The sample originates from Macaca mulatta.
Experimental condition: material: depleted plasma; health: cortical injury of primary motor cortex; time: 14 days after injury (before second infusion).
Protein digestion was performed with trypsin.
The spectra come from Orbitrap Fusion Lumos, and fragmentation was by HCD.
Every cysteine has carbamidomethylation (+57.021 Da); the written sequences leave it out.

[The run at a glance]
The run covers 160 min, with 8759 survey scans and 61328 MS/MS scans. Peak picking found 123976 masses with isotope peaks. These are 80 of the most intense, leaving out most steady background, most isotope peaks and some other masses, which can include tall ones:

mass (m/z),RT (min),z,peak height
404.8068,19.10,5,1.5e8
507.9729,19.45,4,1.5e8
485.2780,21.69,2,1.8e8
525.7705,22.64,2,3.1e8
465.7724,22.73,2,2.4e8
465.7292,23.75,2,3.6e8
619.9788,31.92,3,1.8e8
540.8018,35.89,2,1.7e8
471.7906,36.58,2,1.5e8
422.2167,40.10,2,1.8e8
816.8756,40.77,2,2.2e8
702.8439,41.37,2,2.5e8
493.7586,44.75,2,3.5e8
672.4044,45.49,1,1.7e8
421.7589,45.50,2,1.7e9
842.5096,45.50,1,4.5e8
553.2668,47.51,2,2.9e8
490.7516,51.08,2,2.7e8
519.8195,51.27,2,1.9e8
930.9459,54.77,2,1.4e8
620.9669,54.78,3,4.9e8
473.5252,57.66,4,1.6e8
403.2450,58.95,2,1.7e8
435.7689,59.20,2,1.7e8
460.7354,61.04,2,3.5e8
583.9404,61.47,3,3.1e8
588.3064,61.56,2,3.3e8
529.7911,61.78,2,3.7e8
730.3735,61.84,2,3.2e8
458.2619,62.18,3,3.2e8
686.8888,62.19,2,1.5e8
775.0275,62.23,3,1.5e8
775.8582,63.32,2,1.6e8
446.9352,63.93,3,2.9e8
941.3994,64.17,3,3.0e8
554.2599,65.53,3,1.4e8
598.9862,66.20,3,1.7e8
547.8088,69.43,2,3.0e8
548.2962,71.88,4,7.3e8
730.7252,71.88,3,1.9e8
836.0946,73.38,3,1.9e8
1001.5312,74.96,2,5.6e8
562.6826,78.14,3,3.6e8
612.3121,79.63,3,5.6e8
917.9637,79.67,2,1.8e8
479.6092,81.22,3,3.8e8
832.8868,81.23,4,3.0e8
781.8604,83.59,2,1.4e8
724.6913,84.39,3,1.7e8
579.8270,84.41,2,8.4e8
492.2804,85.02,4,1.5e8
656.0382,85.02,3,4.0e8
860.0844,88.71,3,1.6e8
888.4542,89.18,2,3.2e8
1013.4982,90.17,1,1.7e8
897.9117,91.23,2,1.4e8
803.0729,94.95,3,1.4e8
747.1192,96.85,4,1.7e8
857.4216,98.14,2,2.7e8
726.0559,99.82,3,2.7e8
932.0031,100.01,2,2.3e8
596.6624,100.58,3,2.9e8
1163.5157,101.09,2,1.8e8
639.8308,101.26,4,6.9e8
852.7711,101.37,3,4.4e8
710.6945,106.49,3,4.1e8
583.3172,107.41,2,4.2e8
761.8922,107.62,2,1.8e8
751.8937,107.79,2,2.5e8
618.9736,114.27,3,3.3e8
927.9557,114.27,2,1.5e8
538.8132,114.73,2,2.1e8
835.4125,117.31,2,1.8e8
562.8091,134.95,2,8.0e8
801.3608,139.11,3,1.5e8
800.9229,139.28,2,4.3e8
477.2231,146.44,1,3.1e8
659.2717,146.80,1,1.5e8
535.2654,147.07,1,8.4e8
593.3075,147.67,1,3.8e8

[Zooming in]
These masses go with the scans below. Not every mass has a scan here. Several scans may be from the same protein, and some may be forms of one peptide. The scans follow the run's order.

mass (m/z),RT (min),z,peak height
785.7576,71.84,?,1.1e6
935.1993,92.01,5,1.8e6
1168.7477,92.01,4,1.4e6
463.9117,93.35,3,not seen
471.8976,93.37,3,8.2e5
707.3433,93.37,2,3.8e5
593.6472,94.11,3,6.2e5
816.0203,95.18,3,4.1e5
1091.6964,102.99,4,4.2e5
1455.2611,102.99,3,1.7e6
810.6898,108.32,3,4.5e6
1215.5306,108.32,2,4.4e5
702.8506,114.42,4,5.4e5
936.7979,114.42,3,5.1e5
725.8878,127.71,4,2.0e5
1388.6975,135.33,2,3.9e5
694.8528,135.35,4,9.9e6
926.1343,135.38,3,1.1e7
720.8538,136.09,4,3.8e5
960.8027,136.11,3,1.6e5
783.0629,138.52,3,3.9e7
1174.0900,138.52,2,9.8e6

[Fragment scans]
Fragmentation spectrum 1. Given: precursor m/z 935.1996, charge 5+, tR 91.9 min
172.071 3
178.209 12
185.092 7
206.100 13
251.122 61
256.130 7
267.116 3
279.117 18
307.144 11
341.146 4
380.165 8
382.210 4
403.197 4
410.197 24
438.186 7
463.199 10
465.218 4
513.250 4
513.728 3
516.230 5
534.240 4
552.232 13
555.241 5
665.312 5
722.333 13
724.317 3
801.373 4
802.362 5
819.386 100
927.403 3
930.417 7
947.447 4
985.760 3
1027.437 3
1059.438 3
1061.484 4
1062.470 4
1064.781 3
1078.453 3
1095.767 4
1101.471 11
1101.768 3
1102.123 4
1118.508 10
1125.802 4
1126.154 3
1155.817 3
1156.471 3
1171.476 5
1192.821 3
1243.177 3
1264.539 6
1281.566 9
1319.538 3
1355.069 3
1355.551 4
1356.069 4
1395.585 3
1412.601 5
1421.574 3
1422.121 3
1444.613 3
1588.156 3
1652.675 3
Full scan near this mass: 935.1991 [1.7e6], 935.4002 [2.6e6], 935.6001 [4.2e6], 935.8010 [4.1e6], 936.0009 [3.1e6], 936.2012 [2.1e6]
Putative IDs: {"MFTTAPDQVDKEDEDFQESNKMHSMNGFMYGNQPGLNMCK": "90%"}
Protein: Ceruloplasmin (CP, A0A1D5QT32)
Fragment assignments:
172.071 3 NG internal
178.209 12 n/a
185.092 7 n/a
206.100 13 n/a
251.122 61 a2+
256.130 7 n/a
267.116 3 n/a
279.117 18 b2+
307.144 11 y2+
341.146 4 PDQ internal
380.165 8 b3+
382.210 4 PGLN internal
403.197 4 n/a
410.197 24 y7++
438.186 7 y3+
463.199 10 b4-H2O+
465.218 4 n/a
513.250 4 PGLNM internal
513.728 3 n/a
516.230 5 n/a
534.240 4 b5-H2O+
552.232 13 y4+
555.241 5 PDQVD internal
665.312 5 y5+
722.333 13 y6+
724.317 3 n/a
801.373 4 n/a
802.362 5 y7-NH3+
819.386 100 y7+
927.403 3 n/a
930.417 7 y8-NH3+
947.447 4 y8+
985.760 3 n/a
1027.437 3 n/a
1059.438 3 n/a
1061.484 4 y9+
1062.470 4 n/a
1064.781 3 n/a
1078.453 3 n/a
1095.767 4 n/a
1101.471 11 n/a
1101.768 3 n/a
1102.123 4 n/a
1118.508 10 y10+
1125.802 4 n/a
1126.154 3 n/a
1155.817 3 n/a
1156.471 3 n/a
1171.476 5 n/a
1192.821 3 n/a
1243.177 3 n/a
1264.539 6 y11-NH3+
1281.566 9 y11+
1319.538 3 n/a
1355.069 3 n/a
1355.551 4 n/a
1356.069 4 n/a
1395.585 3 y12-NH3+
1412.601 5 n/a
1421.574 3 n/a
1422.121 3 n/a
1444.613 3 n/a
1588.156 3 n/a
1652.675 3 n/a

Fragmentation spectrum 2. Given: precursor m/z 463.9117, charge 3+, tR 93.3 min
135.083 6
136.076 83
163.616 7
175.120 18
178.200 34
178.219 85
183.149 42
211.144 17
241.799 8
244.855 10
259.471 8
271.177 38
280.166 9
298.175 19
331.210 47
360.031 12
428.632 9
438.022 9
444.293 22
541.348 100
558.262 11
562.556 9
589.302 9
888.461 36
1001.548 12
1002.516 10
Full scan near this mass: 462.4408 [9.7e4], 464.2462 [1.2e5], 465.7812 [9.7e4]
Putative IDs: {"GAYPLSMEPIGVR": "99%"}
Protein: Ceruloplasmin (CP, A0A1D5QT32)
Fragment assignments:
135.083 6 n/a
136.076 83 Imm-Y
163.616 7 n/a
175.120 18 y1+
178.200 34 n/a
178.219 85 n/a
183.149 42 PL-CO internal
211.144 17 PL internal
241.799 8 n/a
244.855 10 n/a
259.471 8 n/a
271.177 38 y5++
280.166 9 PLS-H2O internal
298.175 19 PLS internal
331.210 47 y3+
360.031 12 n/a
428.632 9 n/a
438.022 9 n/a
444.293 22 y4+
541.348 100 y5+
558.262 11 PLSME internal
562.556 9 n/a
589.302 9 b6+
888.461 36 y8+
1001.548 12 y9+
1002.516 10 n/a

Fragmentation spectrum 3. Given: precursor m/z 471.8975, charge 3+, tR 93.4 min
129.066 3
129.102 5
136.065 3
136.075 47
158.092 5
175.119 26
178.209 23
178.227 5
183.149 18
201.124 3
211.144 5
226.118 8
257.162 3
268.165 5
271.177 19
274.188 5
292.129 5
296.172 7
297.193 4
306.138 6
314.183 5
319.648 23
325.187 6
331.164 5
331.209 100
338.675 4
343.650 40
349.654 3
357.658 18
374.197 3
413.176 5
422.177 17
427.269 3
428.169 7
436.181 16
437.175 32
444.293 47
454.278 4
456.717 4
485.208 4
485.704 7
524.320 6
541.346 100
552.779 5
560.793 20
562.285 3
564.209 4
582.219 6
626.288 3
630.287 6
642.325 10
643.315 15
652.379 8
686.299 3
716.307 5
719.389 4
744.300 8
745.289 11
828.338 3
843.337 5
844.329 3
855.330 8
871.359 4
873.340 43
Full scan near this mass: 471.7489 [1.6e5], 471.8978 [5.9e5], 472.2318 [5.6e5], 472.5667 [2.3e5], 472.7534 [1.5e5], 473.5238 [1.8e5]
Against scan 2, this peptide measures about 23.96 Da heavier. Shared peaks include that scan's y1+, y3+, y4+, y5+ and y5++.
Putative IDs: {"GAYPLSMEPIGVR with an aluminium ion in place of three protons (+23.958 Da); the site is not settled": "90%"}
Protein: Ceruloplasmin (CP, A0A1D5QT32)
Fragment assignments:
129.066 3 b2+
129.102 5 n/a
136.065 3 n/a
136.075 47 Imm-Y
158.092 5 y1-NH3+
175.119 26 y1+
178.209 23 n/a
178.227 5 n/a
183.149 18 PL-CO internal
201.124 3 LS internal
211.144 5 PL internal
226.118 8 n/a
257.162 3 y2-NH3+
268.165 5 PIG internal
271.177 19 y5++
274.188 5 y2+
292.129 5 b3+
296.172 7 n/a
297.193 4 n/a
306.138 6 n/a
314.183 5 y3-NH3+
319.648 23 n/a
325.187 6 n/a
331.164 5 n/a
331.209 100 y3+
338.675 4 y6-H2O++
343.650 40 n/a
349.654 3 n/a
357.658 18 n/a
374.197 3 n/a
413.176 5 n/a
422.177 17 n/a
427.269 3 y4-NH3+
428.169 7 n/a
436.181 16 n/a
437.175 32 n/a
444.293 47 y4+
454.278 4 n/a
456.717 4 y8++
485.208 4 n/a
485.704 7 n/a
524.320 6 y5-NH3+
541.346 100 y5+
552.779 5 y10-H2O++
560.793 20 n/a
562.285 3 n/a
564.209 4 n/a
582.219 6 PLSME[Cation:Al] internal
626.288 3 n/a
630.287 6 n/a
642.325 10 n/a
643.315 15 y11++
652.379 8 n/a
686.299 3 n/a
716.307 5 n/a
719.389 4 n/a
744.300 8 n/a
745.289 11 n/a
828.338 3 n/a
843.337 5 n/a
844.329 3 n/a
855.330 8 b8-H2O+
871.359 4 n/a
873.340 43 b8+

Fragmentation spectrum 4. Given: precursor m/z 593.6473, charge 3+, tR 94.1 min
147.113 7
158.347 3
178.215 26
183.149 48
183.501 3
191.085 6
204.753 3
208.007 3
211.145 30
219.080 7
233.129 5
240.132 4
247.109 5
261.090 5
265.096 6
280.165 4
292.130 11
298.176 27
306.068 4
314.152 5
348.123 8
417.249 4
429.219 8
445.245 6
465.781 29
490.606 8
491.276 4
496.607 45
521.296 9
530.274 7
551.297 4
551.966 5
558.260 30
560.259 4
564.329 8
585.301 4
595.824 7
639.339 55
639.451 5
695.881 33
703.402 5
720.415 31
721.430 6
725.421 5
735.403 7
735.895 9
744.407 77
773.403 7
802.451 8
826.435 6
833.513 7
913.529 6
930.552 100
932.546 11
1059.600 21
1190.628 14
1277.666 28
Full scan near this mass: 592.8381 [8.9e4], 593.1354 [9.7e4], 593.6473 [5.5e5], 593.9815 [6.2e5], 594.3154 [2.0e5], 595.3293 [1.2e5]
Compared with scan 2, this peptide measures about 389.21 Da heavier. Shifted by that mass, divided by the ion's charge: scan 2's y1+ to 564.329 (y4+ here), y3+ to 720.415 (y6+ here), y5+ to 930.552 (y8+ here), y5++ to 465.781 (y8++ here), y8+ to 1277.666 (y11+ here).
Putative IDs: {"GAYPLSMEPIGVRFNK": "99%"}
Protein: Ceruloplasmin (CP, A0A1D5QT32)
Fragment assignments:
147.113 7 y1+
158.347 3 n/a
178.215 26 n/a
183.149 48 PL-CO internal
183.501 3 n/a
191.085 6 SM-CO internal
204.753 3 n/a
208.007 3 n/a
211.145 30 PL internal
219.080 7 SM internal
233.129 5 n/a
240.132 4 n/a
247.109 5 n/a
261.090 5 ME internal
265.096 6 n/a
280.165 4 PLS-H2O internal
292.130 11 b3+
298.176 27 PLS internal
306.068 4 n/a
314.152 5 n/a
348.123 8 SME internal
417.249 4 y7++
429.219 8 PLSM internal
445.245 6 AYPL internal
465.781 29 y8++
490.606 8 n/a
491.276 4 n/a
496.607 45 y13+++
521.296 9 y9-H2O++
530.274 7 n/a
551.297 4 n/a
551.966 5 n/a
558.260 30 PLSME internal
560.259 4 n/a
564.329 8 y4+
585.301 4 n/a
595.824 7 y10++
639.339 55 y11++
639.451 5 n/a
695.881 33 y12++
703.402 5 n/a
720.415 31 y6+
721.430 6 n/a
725.421 5 n/a
735.403 7 y13-H2O++
735.895 9 y13-NH3++
744.407 77 y13++
773.403 7 n/a
802.451 8 n/a
826.435 6 n/a
833.513 7 n/a
913.529 6 y8-NH3+
930.552 100 y8+
932.546 11 n/a
1059.600 21 y9+
1190.628 14 y10+
1277.666 28 y11+

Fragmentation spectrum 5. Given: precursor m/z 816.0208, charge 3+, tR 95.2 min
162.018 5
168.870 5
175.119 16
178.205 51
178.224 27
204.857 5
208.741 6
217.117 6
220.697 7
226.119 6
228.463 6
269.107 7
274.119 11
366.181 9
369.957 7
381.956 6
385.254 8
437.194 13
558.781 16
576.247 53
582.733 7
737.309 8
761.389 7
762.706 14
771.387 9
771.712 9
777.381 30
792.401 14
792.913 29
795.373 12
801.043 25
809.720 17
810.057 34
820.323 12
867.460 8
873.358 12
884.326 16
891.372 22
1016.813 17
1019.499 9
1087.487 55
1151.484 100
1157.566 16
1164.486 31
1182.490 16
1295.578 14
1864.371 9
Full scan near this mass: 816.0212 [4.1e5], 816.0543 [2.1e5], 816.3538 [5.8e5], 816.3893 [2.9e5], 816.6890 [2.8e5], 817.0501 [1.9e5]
Putative IDs: {"MHSVN[Deamidated]GYTFGSLPGLSM[Oxidation]CAEDR": "80%"}
Protein: Ceruloplasmin (CP, A0A1D5QT32), if the peptide is right
Fragment assignments:
162.018 5 n/a
168.870 5 n/a
175.119 16 y1+
178.205 51 n/a
178.224 27 n/a
204.857 5 n/a
208.741 6 n/a
217.117 6 n/a
220.697 7 n/a
226.119 6 n/a
228.463 6 n/a
269.107 7 b2+
274.119 11 n/a
366.181 9 n/a
369.957 7 n/a
381.956 6 n/a
385.254 8 n/a
437.194 13 b4-H2O+
558.781 16 n/a
576.247 53 y10++
582.733 7 n/a
737.309 8 n/a
761.389 7 n/a
762.706 14 n/a
771.387 9 n/a
771.712 9 n/a
777.381 30 n/a
792.401 14 n/a
792.913 29 n/a
795.373 12 n/a
801.043 25 n/a
809.720 17 n/a
810.057 34 n/a
820.323 12 y7-CH4SO+
867.460 8 n/a
873.358 12 b8-H2O+
884.326 16 y7+
891.372 22 b8+
1016.813 17 n/a
1019.499 9 n/a
1087.487 55 y10-CH4SO+
1151.484 100 y10+
1157.566 16 n/a
1164.486 31 b11-H2O+
1182.490 16 b11+
1295.578 14 b12+
1864.371 9 n/a

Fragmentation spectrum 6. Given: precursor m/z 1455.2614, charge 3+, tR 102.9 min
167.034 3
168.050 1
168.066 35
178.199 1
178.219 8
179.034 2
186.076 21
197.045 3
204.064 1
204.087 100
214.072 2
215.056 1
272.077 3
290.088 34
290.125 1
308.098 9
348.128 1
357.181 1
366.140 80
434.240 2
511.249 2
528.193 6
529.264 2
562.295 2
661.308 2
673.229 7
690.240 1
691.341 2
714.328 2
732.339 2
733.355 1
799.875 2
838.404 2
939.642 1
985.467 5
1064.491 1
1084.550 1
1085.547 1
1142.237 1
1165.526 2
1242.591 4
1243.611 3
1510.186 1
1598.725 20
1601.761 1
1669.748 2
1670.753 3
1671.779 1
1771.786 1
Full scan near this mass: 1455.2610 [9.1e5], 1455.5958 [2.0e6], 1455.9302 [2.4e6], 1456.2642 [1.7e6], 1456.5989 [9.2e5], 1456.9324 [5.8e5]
Putative IDs: {"EN[Glycan:HexNAc4Hex5NeuGc2]LTAPGSDSAVFFEQGTTR": "90%"}
Protein: Ceruloplasmin (CP, A0A1D5QT32)
Fragment assignments:
167.034 3 n/a
168.050 1 n/a
168.066 35 HexNAc-2H2O oxonium
178.199 1 n/a
178.219 8 n/a
179.034 2 n/a
186.076 21 HexNAc-H2O oxonium
197.045 3 n/a
204.064 1 n/a
204.087 100 HexNAc oxonium
214.072 2 n/a
215.056 1 n/a
272.077 3 n/a
290.088 34 NeuGc-H2O oxonium
290.125 1 n/a
308.098 9 NeuGc oxonium
348.128 1 n/a
357.181 1 b3+
366.140 80 HexHexNAc oxonium
434.240 2 y4+
511.249 2 b5-H2O+
528.193 6 Hex2HexNAc oxonium
529.264 2 b5+
562.295 2 y5+
661.308 2 n/a
673.229 7 n/a
690.240 1 n/a
691.341 2 y6+
714.328 2 y13-NH3++
732.339 2 n/a
733.355 1 n/a
799.875 2 y15++
838.404 2 y7+
939.642 1 n/a
985.467 5 y8+
1064.491 1 n/a
1084.550 1 y9+
1085.547 1 y9+ 13C
1142.237 1 n/a
1165.526 2 Y1++
1242.591 4 y11+
1243.611 3 n/a
1510.186 1 Y5++
1598.725 20 y15+
1601.761 1 n/a
1669.748 2 n/a
1670.753 3 n/a
1671.779 1 n/a
1771.786 1 n/a

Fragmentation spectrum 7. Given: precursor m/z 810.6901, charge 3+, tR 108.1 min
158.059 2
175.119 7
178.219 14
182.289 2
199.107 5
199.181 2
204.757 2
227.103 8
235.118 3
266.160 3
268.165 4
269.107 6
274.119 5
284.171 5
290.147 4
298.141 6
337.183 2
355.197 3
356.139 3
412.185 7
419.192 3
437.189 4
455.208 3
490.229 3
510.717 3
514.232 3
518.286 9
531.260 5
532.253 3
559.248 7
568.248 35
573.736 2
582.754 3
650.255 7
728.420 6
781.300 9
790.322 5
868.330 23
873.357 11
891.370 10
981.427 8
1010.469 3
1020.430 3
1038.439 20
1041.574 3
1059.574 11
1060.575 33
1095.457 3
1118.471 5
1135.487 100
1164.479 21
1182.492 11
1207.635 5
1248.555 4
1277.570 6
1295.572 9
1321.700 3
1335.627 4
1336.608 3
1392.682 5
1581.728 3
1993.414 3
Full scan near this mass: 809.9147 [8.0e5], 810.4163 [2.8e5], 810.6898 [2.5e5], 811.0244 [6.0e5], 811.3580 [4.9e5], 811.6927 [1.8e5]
Putative IDs: {"MHSVN[Deamidated]GYTFGSLPGLSMCAEDR": "95%"}
Protein: Ceruloplasmin (CP, A0A1D5QT32)
Fragment assignments:
158.059 2 n/a
175.119 7 y1+
178.219 14 n/a
182.289 2 n/a
199.107 5 n/a
199.181 2 n/a
204.757 2 n/a
227.103 8 n/a
235.118 3 n/a
266.160 3 n/a
268.165 4 LPG internal
269.107 6 b2+
274.119 5 n/a
284.171 5 n/a
290.147 4 y2+
298.141 6 n/a
337.183 2 n/a
355.197 3 GSLP internal
356.139 3 b3+
412.185 7 YTF internal
419.192 3 y3+
437.189 4 n/a
455.208 3 b4+
490.229 3 y4+
510.717 3 b9-H2O++
514.232 3 n/a
518.286 9 n/a
531.260 5 n/a
532.253 3 n/a
559.248 7 y10-H2O++
568.248 35 y10++
573.736 2 n/a
582.754 3 n/a
650.255 7 y5+
728.420 6 n/a
781.300 9 y6+
790.322 5 b7+
868.330 23 y7+
873.357 11 b8-H2O+
891.370 10 b8+
981.427 8 y8+
1010.469 3 n/a
1020.430 3 b9-H2O+
1038.439 20 b9+
1041.574 3 n/a
1059.574 11 n/a
1060.575 33 n/a
1095.457 3 b10+
1118.471 5 y10-NH3+
1135.487 100 y10+
1164.479 21 b11-H2O+
1182.492 11 b11+
1207.635 5 n/a
1248.555 4 n/a
1277.570 6 b12-H2O+
1295.572 9 b12+
1321.700 3 n/a
1335.627 4 n/a
1336.608 3 n/a
1392.682 5 n/a
1581.728 3 n/a
1993.414 3 n/a

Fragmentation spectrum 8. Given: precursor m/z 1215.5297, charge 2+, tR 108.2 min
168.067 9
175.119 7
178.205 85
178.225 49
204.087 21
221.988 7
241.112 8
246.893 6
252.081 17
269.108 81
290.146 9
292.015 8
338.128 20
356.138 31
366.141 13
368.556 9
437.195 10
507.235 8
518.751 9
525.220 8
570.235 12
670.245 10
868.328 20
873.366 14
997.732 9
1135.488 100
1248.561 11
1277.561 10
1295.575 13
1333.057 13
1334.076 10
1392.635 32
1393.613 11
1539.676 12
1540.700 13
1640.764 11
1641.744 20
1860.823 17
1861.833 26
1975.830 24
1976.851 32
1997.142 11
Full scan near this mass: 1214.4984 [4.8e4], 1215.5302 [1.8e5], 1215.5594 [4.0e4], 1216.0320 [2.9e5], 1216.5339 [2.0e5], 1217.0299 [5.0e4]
Same neutral mass as scan 7, at another charge and at about the same time. Recurring here: that scan's b2+, b3+, b12+, y1+, y2+, y7+ and y10+.
Putative IDs: {"MHSVN[Deamidated]GYTFGSLPGLSMCAEDR": "99%"}
Protein: Ceruloplasmin (CP, A0A1D5QT32)
Fragment assignments:
168.067 9 n/a
175.119 7 y1+
178.205 85 n/a
178.225 49 n/a
204.087 21 n/a
221.988 7 n/a
241.112 8 a2+
246.893 6 n/a
252.081 17 n/a
269.108 81 b2+
290.146 9 y2+
292.015 8 n/a
338.128 20 b3-H2O+
356.138 31 b3+
366.141 13 n/a
368.556 9 n/a
437.195 10 b4-H2O+
507.235 8 n/a
518.751 9 n/a
525.220 8 n/a
570.235 12 b5+
670.245 10 n/a
868.328 20 y7+
873.366 14 b8-H2O+
997.732 9 n/a
1135.488 100 y10+
1248.561 11 y11+
1277.561 10 b12-H2O+
1295.575 13 b12+
1333.057 13 n/a
1334.076 10 n/a
1392.635 32 b13+
1393.613 11 n/a
1539.676 12 y14+
1540.700 13 n/a
1640.764 11 n/a
1641.744 20 n/a
1860.823 17 y17+
1861.833 26 y17+ 13C
1975.830 24 y18+
1976.851 32 n/a
1997.142 11 n/a

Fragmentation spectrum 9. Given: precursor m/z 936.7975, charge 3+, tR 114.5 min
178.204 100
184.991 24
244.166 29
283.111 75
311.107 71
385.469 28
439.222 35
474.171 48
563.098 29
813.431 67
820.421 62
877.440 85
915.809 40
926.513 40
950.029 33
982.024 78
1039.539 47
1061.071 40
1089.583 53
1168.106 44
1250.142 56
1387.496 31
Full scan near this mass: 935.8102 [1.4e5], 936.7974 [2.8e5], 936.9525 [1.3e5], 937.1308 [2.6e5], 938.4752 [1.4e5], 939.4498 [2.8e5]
Putative IDs: {"M[Oxidation]YYSAVDPTKDIFTGLIGPM[Oxidation]KICR": "90%"}
Protein: Ceruloplasmin (CP, A0A1D5QT32)
Fragment assignments:
178.204 100 n/a
184.991 24 n/a
244.166 29 n/a
283.111 75 a2+
311.107 71 b2+
385.469 28 n/a
439.222 35 y7++
474.171 48 b3+
563.098 29 n/a
813.431 67 n/a
820.421 62 y6+
877.440 85 y7+
915.809 40 n/a
926.513 40 n/a
950.029 33 y17-CH4SO++
982.024 78 y17++
1039.539 47 y18++
1061.071 40 n/a
1089.583 53 n/a
1168.106 44 y21++
1250.142 56 n/a
1387.496 31 n/a

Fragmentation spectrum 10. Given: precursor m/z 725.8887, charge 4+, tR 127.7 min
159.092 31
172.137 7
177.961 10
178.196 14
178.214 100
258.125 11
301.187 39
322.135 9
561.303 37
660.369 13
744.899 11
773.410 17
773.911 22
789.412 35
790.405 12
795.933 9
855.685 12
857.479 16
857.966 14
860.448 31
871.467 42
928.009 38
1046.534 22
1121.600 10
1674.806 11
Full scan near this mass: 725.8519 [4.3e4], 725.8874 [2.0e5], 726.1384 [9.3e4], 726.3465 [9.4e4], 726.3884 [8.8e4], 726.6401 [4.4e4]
Putative IDs: {"KERGPEEEHLGILGPVIWAEVGDTIR": "90%"}
Protein: Ceruloplasmin (CP, A0A1D5QT32)
Fragment assignments:
159.092 31 Imm-W
172.137 7 n/a
177.961 10 n/a
178.196 14 n/a
178.214 100 n/a
258.125 11 WA internal
301.187 39 n/a
322.135 9 n/a
561.303 37 y5+
660.369 13 y6+
744.899 11 b13++
773.410 17 b14++
773.911 22 b14++ 13C
789.412 35 y7+
790.405 12 n/a
795.933 9 n/a
855.685 12 n/a
857.479 16 n/a
857.966 14 n/a
860.448 31 y8+
871.467 42 b16++
928.009 38 b17++
1046.534 22 y9+
1121.600 10 n/a
1674.806 11 n/a

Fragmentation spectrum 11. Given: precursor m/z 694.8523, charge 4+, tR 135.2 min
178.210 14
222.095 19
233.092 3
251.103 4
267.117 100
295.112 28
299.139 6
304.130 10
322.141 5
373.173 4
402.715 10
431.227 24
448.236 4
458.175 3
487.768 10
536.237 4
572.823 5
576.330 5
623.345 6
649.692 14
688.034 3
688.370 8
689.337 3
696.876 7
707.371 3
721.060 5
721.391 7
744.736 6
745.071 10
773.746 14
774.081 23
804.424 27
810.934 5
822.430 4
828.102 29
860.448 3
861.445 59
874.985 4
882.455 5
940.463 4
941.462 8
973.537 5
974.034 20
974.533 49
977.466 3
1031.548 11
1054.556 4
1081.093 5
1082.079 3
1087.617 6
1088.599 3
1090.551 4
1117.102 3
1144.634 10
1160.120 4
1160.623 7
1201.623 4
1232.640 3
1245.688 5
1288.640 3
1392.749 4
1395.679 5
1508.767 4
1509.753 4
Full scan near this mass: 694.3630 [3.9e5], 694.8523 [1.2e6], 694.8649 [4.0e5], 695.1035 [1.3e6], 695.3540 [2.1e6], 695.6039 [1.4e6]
Putative IDs: {"MYYSAVDPTKDIFTGLIGPMKICR": "99%"}
Protein: Ceruloplasmin (CP, A0A1D5QT32)
Fragment assignments:
178.210 14 n/a
222.095 19 n/a
233.092 3 YS-H2O internal
251.103 4 YS internal
267.117 100 a2+
295.112 28 b2+
299.139 6 n/a
304.130 10 YSA-H2O internal
322.141 5 YSA internal
373.173 4 SAVD internal
402.715 10 y6++
431.227 24 y7++
448.236 4 y3+
458.175 3 b3+
487.768 10 y8++
536.237 4 n/a
572.823 5 y10++
576.330 5 y4+
623.345 6 y11++
649.692 14 y17+++
688.034 3 y18+++
688.370 8 y12-NH3++
689.337 3 n/a
696.876 7 y12++
707.371 3 y5+
721.060 5 y19+++
721.391 7 y19+++ 13C
744.736 6 y20+++
745.071 10 y20+++ 13C
773.746 14 y21+++
774.081 23 y21+++ 13C
804.424 27 y6+
810.934 5 y14++
822.430 4 n/a
828.102 29 y22+++
860.448 3 n/a
861.445 59 y7+
874.985 4 y15++
882.455 5 y23+++
940.463 4 n/a
941.462 8 n/a
973.537 5 n/a
974.034 20 y17++
974.533 49 y8+
977.466 3 n/a
1031.548 11 y18++
1054.556 4 n/a
1081.093 5 n/a
1082.079 3 n/a
1087.617 6 y9+
1088.599 3 n/a
1090.551 4 n/a
1117.102 3 n/a
1144.634 10 y10+
1160.120 4 y21++
1160.623 7 y21++ 13C
1201.623 4 n/a
1232.640 3 y22-H2O++
1245.688 5 y11+
1288.640 3 n/a
1392.749 4 y12+
1395.679 5 n/a
1508.767 4 n/a
1509.753 4 n/a

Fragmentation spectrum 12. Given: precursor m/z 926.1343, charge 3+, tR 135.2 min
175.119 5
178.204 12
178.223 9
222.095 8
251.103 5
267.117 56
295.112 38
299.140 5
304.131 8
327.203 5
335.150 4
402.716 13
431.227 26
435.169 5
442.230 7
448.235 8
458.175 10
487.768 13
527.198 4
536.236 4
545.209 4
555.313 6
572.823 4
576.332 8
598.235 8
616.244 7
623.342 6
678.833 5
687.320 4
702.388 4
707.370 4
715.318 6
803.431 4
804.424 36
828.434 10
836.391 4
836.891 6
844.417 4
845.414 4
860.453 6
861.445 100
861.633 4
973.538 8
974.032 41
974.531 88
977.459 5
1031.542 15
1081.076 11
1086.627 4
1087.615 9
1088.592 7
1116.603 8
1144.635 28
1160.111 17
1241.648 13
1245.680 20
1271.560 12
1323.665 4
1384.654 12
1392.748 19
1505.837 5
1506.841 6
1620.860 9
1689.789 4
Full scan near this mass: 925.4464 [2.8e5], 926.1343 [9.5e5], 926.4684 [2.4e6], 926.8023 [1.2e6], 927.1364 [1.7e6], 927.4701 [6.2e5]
The same neutral mass as scan 11, in a different charge state and at about the same time. Recurring here: that scan's y10+, y10++, y11+, y11++, y12+, y17++, y18++ and y21++.
Putative IDs: {"MYYSAVDPTKDIFTGLIGPMKICR": "99%"}
Protein: Ceruloplasmin (CP, A0A1D5QT32)
Fragment assignments:
175.119 5 y1+
178.204 12 n/a
178.223 9 n/a
222.095 8 n/a
251.103 5 YS internal
267.117 56 a2+
295.112 38 b2+
299.140 5 n/a
304.131 8 n/a
327.203 5 PTK internal
335.150 4 y2+
402.716 13 y6++
431.227 26 y7++
435.169 5 n/a
442.230 7 DPTK internal
448.235 8 y3+
458.175 10 b3+
487.768 13 y8++
527.198 4 b4-H2O+
536.236 4 n/a
545.209 4 b4+
555.313 6 PTKDI internal
572.823 4 y10++
576.332 8 y4+
598.235 8 b5-H2O+
616.244 7 b5+
623.342 6 y11++
678.833 5 n/a
687.320 4 a6+
702.388 4 PTKDIF internal
707.370 4 y5+
715.318 6 b6+
803.431 4 n/a
804.424 36 y6+
828.434 10 n/a
836.391 4 b15-H2O++
836.891 6 b15-NH3++
844.417 4 y7-NH3+
845.414 4 y7-NH3+ 13C
860.453 6 n/a
861.445 100 y7+
861.633 4 n/a
973.538 8 n/a
974.032 41 y17++
974.531 88 y8+
977.459 5 n/a
1031.542 15 y18++
1081.076 11 y19++
1086.627 4 n/a
1087.615 9 y9+
1088.592 7 n/a
1116.603 8 y20++
1144.635 28 y10+
1160.111 17 y21++
1241.648 13 y22++
1245.680 20 y11+
1271.560 12 b11+
1323.665 4 n/a
1384.654 12 b12+
1392.748 19 y12+
1505.837 5 y13+
1506.841 6 y13+ 13C
1620.860 9 y14+
1689.789 4 b15+

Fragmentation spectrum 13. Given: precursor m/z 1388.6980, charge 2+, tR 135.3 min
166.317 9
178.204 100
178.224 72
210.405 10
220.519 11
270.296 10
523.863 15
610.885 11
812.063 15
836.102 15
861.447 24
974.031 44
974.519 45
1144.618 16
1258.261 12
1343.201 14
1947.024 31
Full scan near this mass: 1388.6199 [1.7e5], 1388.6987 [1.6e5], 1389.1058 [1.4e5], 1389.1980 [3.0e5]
Same neutral mass as scan 12, in a different charge state and at about the same time. Recurring here: scan 12's y7+, y8+, y10+ and y17++.
Putative IDs: {"MYYSAVDPTKDIFTGLIGPMKICR": "60%"}
Protein: Ceruloplasmin (CP, A0A1D5QT32), if the peptide is right
Fragment assignments:
166.317 9 n/a
178.204 100 n/a
178.224 72 n/a
210.405 10 n/a
220.519 11 n/a
270.296 10 n/a
523.863 15 n/a
610.885 11 n/a
812.063 15 n/a
836.102 15 n/a
861.447 24 y7+
974.031 44 y17++
974.519 45 y8+
1144.618 16 y10+
1258.261 12 n/a
1343.201 14 n/a
1947.024 31 y17+

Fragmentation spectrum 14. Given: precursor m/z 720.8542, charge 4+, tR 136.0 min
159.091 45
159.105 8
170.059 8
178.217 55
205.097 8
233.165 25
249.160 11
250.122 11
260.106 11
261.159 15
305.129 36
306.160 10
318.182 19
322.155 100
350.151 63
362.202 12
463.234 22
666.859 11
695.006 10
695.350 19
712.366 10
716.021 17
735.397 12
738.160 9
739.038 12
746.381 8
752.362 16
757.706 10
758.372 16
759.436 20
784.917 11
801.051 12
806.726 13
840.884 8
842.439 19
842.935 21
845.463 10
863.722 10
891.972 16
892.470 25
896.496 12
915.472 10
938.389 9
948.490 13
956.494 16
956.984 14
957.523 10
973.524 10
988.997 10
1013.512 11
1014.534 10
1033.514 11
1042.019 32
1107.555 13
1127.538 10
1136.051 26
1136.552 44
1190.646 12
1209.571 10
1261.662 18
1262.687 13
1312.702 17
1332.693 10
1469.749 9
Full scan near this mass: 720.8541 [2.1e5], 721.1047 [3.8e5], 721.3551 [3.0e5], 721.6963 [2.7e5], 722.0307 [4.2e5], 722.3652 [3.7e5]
Putative IDs: {"WYLFGMGNEVDVHAAFFHGQVLTNK": "99%"}
Protein: Ceruloplasmin (CP, A0A1D5QT32)
Fragment assignments:
159.091 45 Imm-W
159.105 8 n/a
170.059 8 n/a
178.217 55 n/a
205.097 8 FG internal
233.165 25 n/a
249.160 11 n/a
250.122 11 n/a
260.106 11 n/a
261.159 15 y2+
305.129 36 n/a
306.160 10 n/a
318.182 19 LFG internal
322.155 100 a2+
350.151 63 b2+
362.202 12 y3+
463.234 22 b3+
666.859 11 y12++
695.006 10 y19+++
695.350 19 n/a
712.366 10 n/a
716.021 17 n/a
735.397 12 y13++
738.160 9 n/a
739.038 12 n/a
746.381 8 n/a
752.362 16 n/a
757.706 10 y21+++
758.372 16 n/a
759.436 20 y7+
784.917 11 y14++
801.051 12 n/a
806.726 13 y22+++
840.884 8 n/a
842.439 19 y15++
842.935 21 y15++ 13C
845.463 10 n/a
863.722 10 n/a
891.972 16 y16++
892.470 25 y16++ 13C
896.496 12 y8+
915.472 10 n/a
938.389 9 n/a
948.490 13 n/a
956.494 16 y17++
956.984 14 n/a
957.523 10 n/a
973.524 10 n/a
988.997 10 n/a
1013.512 11 y18++
1014.534 10 n/a
1033.514 11 y19-NH3++
1042.019 32 y19++
1107.555 13 y20++
1127.538 10 y21-NH3++
1136.051 26 y21++
1136.552 44 y21++ 13C
1190.646 12 y10+
1209.571 10 y22++
1261.662 18 y11+
1262.687 13 n/a
1312.702 17 n/a
1332.693 10 y12+
1469.749 9 y13+

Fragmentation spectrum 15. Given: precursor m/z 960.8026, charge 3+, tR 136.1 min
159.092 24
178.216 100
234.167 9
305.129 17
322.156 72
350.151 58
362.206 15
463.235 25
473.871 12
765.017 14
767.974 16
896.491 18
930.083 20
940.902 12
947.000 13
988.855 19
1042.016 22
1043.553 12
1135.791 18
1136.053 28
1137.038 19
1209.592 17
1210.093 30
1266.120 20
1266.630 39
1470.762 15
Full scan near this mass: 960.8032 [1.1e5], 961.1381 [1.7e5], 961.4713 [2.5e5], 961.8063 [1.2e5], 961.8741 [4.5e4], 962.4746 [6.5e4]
Same neutral mass as scan 14, at another charge and at about the same time. Shared peaks include that scan's b2+, b3+, y3+, y8+, y19++, y21++ and y22++.
Putative IDs: {"WYLFGMGNEVDVHAAFFHGQVLTNK": "90%"}
Protein: Ceruloplasmin (CP, A0A1D5QT32)
Fragment assignments:
159.092 24 Imm-W
178.216 100 n/a
234.167 9 n/a
305.129 17 n/a
322.156 72 a2+
350.151 58 b2+
362.206 15 y3+
463.235 25 b3+
473.871 12 n/a
765.017 14 n/a
767.974 16 n/a
896.491 18 y8+
930.083 20 n/a
940.902 12 n/a
947.000 13 n/a
988.855 19 n/a
1042.016 22 y19++
1043.553 12 y9+
1135.791 18 n/a
1136.053 28 y21++
1137.038 19 n/a
1209.592 17 y22++
1210.093 30 y22++ 13C
1266.120 20 y23++
1266.630 39 y23++ 13C
1470.762 15 n/a

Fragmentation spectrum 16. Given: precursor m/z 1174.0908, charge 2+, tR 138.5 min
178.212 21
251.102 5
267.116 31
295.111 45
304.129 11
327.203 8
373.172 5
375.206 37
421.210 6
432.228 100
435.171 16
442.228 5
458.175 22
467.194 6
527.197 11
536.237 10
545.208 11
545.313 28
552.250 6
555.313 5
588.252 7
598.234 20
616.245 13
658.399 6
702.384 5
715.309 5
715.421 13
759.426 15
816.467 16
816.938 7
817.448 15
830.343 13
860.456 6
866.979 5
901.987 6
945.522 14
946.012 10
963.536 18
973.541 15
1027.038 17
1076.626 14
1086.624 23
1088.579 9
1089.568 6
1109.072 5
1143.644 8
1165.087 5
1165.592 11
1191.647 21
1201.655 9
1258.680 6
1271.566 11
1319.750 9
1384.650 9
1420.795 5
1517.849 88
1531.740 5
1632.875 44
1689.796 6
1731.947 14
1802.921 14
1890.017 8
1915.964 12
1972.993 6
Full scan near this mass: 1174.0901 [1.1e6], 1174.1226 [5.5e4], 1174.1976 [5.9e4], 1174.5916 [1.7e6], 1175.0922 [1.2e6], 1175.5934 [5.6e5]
Compared with scan 11, the neutral mass is about 429.21 Da lighter. The peaks in common include that scan's b2+ and b3+. Shifted by that mass: that scan's y6+ to 375.206 (y3+ here), y7+ to 432.228 (y4+ here), y8+ to 545.313 (y5+ here), y9+ to 658.399 (y6+ here), y10+ to 715.421 (y7+ here).
Putative IDs: {"MYYSAVDPTKDIFTGLIGPMK": "99%"}
Protein: Ceruloplasmin (CP, A0A1D5QT32)
Fragment assignments:
178.212 21 n/a
251.102 5 YS internal
267.116 31 a2+
295.111 45 b2+
304.129 11 n/a
327.203 8 PTK internal
373.172 5 SAVD internal
375.206 37 y3+
421.210 6 YSAV internal
432.228 100 y4+
435.171 16 n/a
442.228 5 DPTK internal
458.175 22 b3+
467.194 6 n/a
527.197 11 b4-H2O+
536.237 10 n/a
545.208 11 b4+
545.313 28 y5+
552.250 6 n/a
555.313 5 PTKDI internal
588.252 7 a5+
598.234 20 b5-H2O+
616.245 13 b5+
658.399 6 y6+
702.384 5 y13-NH3++
715.309 5 b6+
715.421 13 y7+
759.426 15 y14++
816.467 16 y8+
816.938 7 y15++
817.448 15 n/a
830.343 13 b7+
860.456 6 n/a
866.979 5 n/a
901.987 6 y17++
945.522 14 y18++
946.012 10 n/a
963.536 18 y9+
973.541 15 n/a
1027.038 17 y19++
1076.626 14 y10+
1086.624 23 n/a
1088.579 9 n/a
1089.568 6 n/a
1109.072 5 n/a
1143.644 8 n/a
1165.087 5 prec-H2O++
1165.592 11 prec-NH3++
1191.647 21 y11+
1201.655 9 n/a
1258.680 6 n/a
1271.566 11 b11+
1319.750 9 y12+
1384.650 9 b12+
1420.795 5 y13+
1517.849 88 y14+
1531.740 5 b13+
1632.875 44 y15+
1689.796 6 b15+
1731.947 14 y16+
1802.921 14 n/a
1890.017 8 y18+
1915.964 12 b17+
1972.993 6 b18+

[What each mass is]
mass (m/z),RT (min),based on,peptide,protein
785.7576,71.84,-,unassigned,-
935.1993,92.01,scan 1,MFTTAPDQVDKEDEDFQESNKMHSMNGFMYGNQPGLNMCK,Ceruloplasmin (A0A1D5QT32)
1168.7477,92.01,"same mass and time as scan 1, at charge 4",MFTTAPDQVDKEDEDFQESNKMHSMNGFMYGNQPGLNMCK,Ceruloplasmin (A0A1D5QT32)
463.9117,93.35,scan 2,GAYPLSMEPIGVR,Ceruloplasmin (A0A1D5QT32)
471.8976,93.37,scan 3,"GAYPLSMEPIGVR and an aluminium ion in place of three protons (+23.958 Da), position not fixed by the fragments",Ceruloplasmin (A0A1D5QT32)
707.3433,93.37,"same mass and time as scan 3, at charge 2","GAYPLSMEPIGVR plus an aluminium ion in place of three protons (+23.958 Da), site not determined",Ceruloplasmin (A0A1D5QT32)
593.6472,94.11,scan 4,GAYPLSMEPIGVRFNK,Ceruloplasmin (A0A1D5QT32)
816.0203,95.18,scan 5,MHSVN[Deamidated]GYTFGSLPGLSM[Oxidation]CAEDR (uncertain),"Ceruloplasmin (A0A1D5QT32), if the peptide is right"
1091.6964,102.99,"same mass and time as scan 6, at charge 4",EN[Glycan:HexNAc4Hex5NeuGc2]LTAPGSDSAVFFEQGTTR,Ceruloplasmin (A0A1D5QT32)
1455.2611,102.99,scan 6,EN[Glycan:HexNAc4Hex5NeuGc2]LTAPGSDSAVFFEQGTTR,Ceruloplasmin (A0A1D5QT32)
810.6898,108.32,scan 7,MHSVN[Deamidated]GYTFGSLPGLSMCAEDR,Ceruloplasmin (A0A1D5QT32)
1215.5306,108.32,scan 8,MHSVN[Deamidated]GYTFGSLPGLSMCAEDR,Ceruloplasmin (A0A1D5QT32)
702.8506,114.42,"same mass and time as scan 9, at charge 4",M[Oxidation]YYSAVDPTKDIFTGLIGPM[Oxidation]KICR,Ceruloplasmin (A0A1D5QT32)
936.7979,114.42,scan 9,M[Oxidation]YYSAVDPTKDIFTGLIGPM[Oxidation]KICR,Ceruloplasmin (A0A1D5QT32)
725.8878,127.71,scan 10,KERGPEEEHLGILGPVIWAEVGDTIR,Ceruloplasmin (A0A1D5QT32)
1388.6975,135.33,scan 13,MYYSAVDPTKDIFTGLIGPMKICR (uncertain),"Ceruloplasmin (A0A1D5QT32), if the peptide is right"
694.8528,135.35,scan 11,MYYSAVDPTKDIFTGLIGPMKICR,Ceruloplasmin (A0A1D5QT32)
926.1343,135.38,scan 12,MYYSAVDPTKDIFTGLIGPMKICR,Ceruloplasmin (A0A1D5QT32)
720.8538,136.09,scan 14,WYLFGMGNEVDVHAAFFHGQVLTNK,Ceruloplasmin (A0A1D5QT32)
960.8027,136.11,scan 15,WYLFGMGNEVDVHAAFFHGQVLTNK,Ceruloplasmin (A0A1D5QT32)
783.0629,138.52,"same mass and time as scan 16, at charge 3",MYYSAVDPTKDIFTGLIGPMK,Ceruloplasmin (A0A1D5QT32)
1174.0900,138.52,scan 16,MYYSAVDPTKDIFTGLIGPMK,Ceruloplasmin (A0A1D5QT32)

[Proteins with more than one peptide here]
- Scans 1, 2, 3, 4, 6, 7, 8, 9, 10, 11, 12, 14, 15 and 16: 9 peptides of Ceruloplasmin (CP, A0A1D5QT32). These scans cover residues 259-280, 283-307, 396-415, 437-462, 469-484, 538-561 and 599-638 of its 1065 residues. Scans 5 and 13 may belong here too.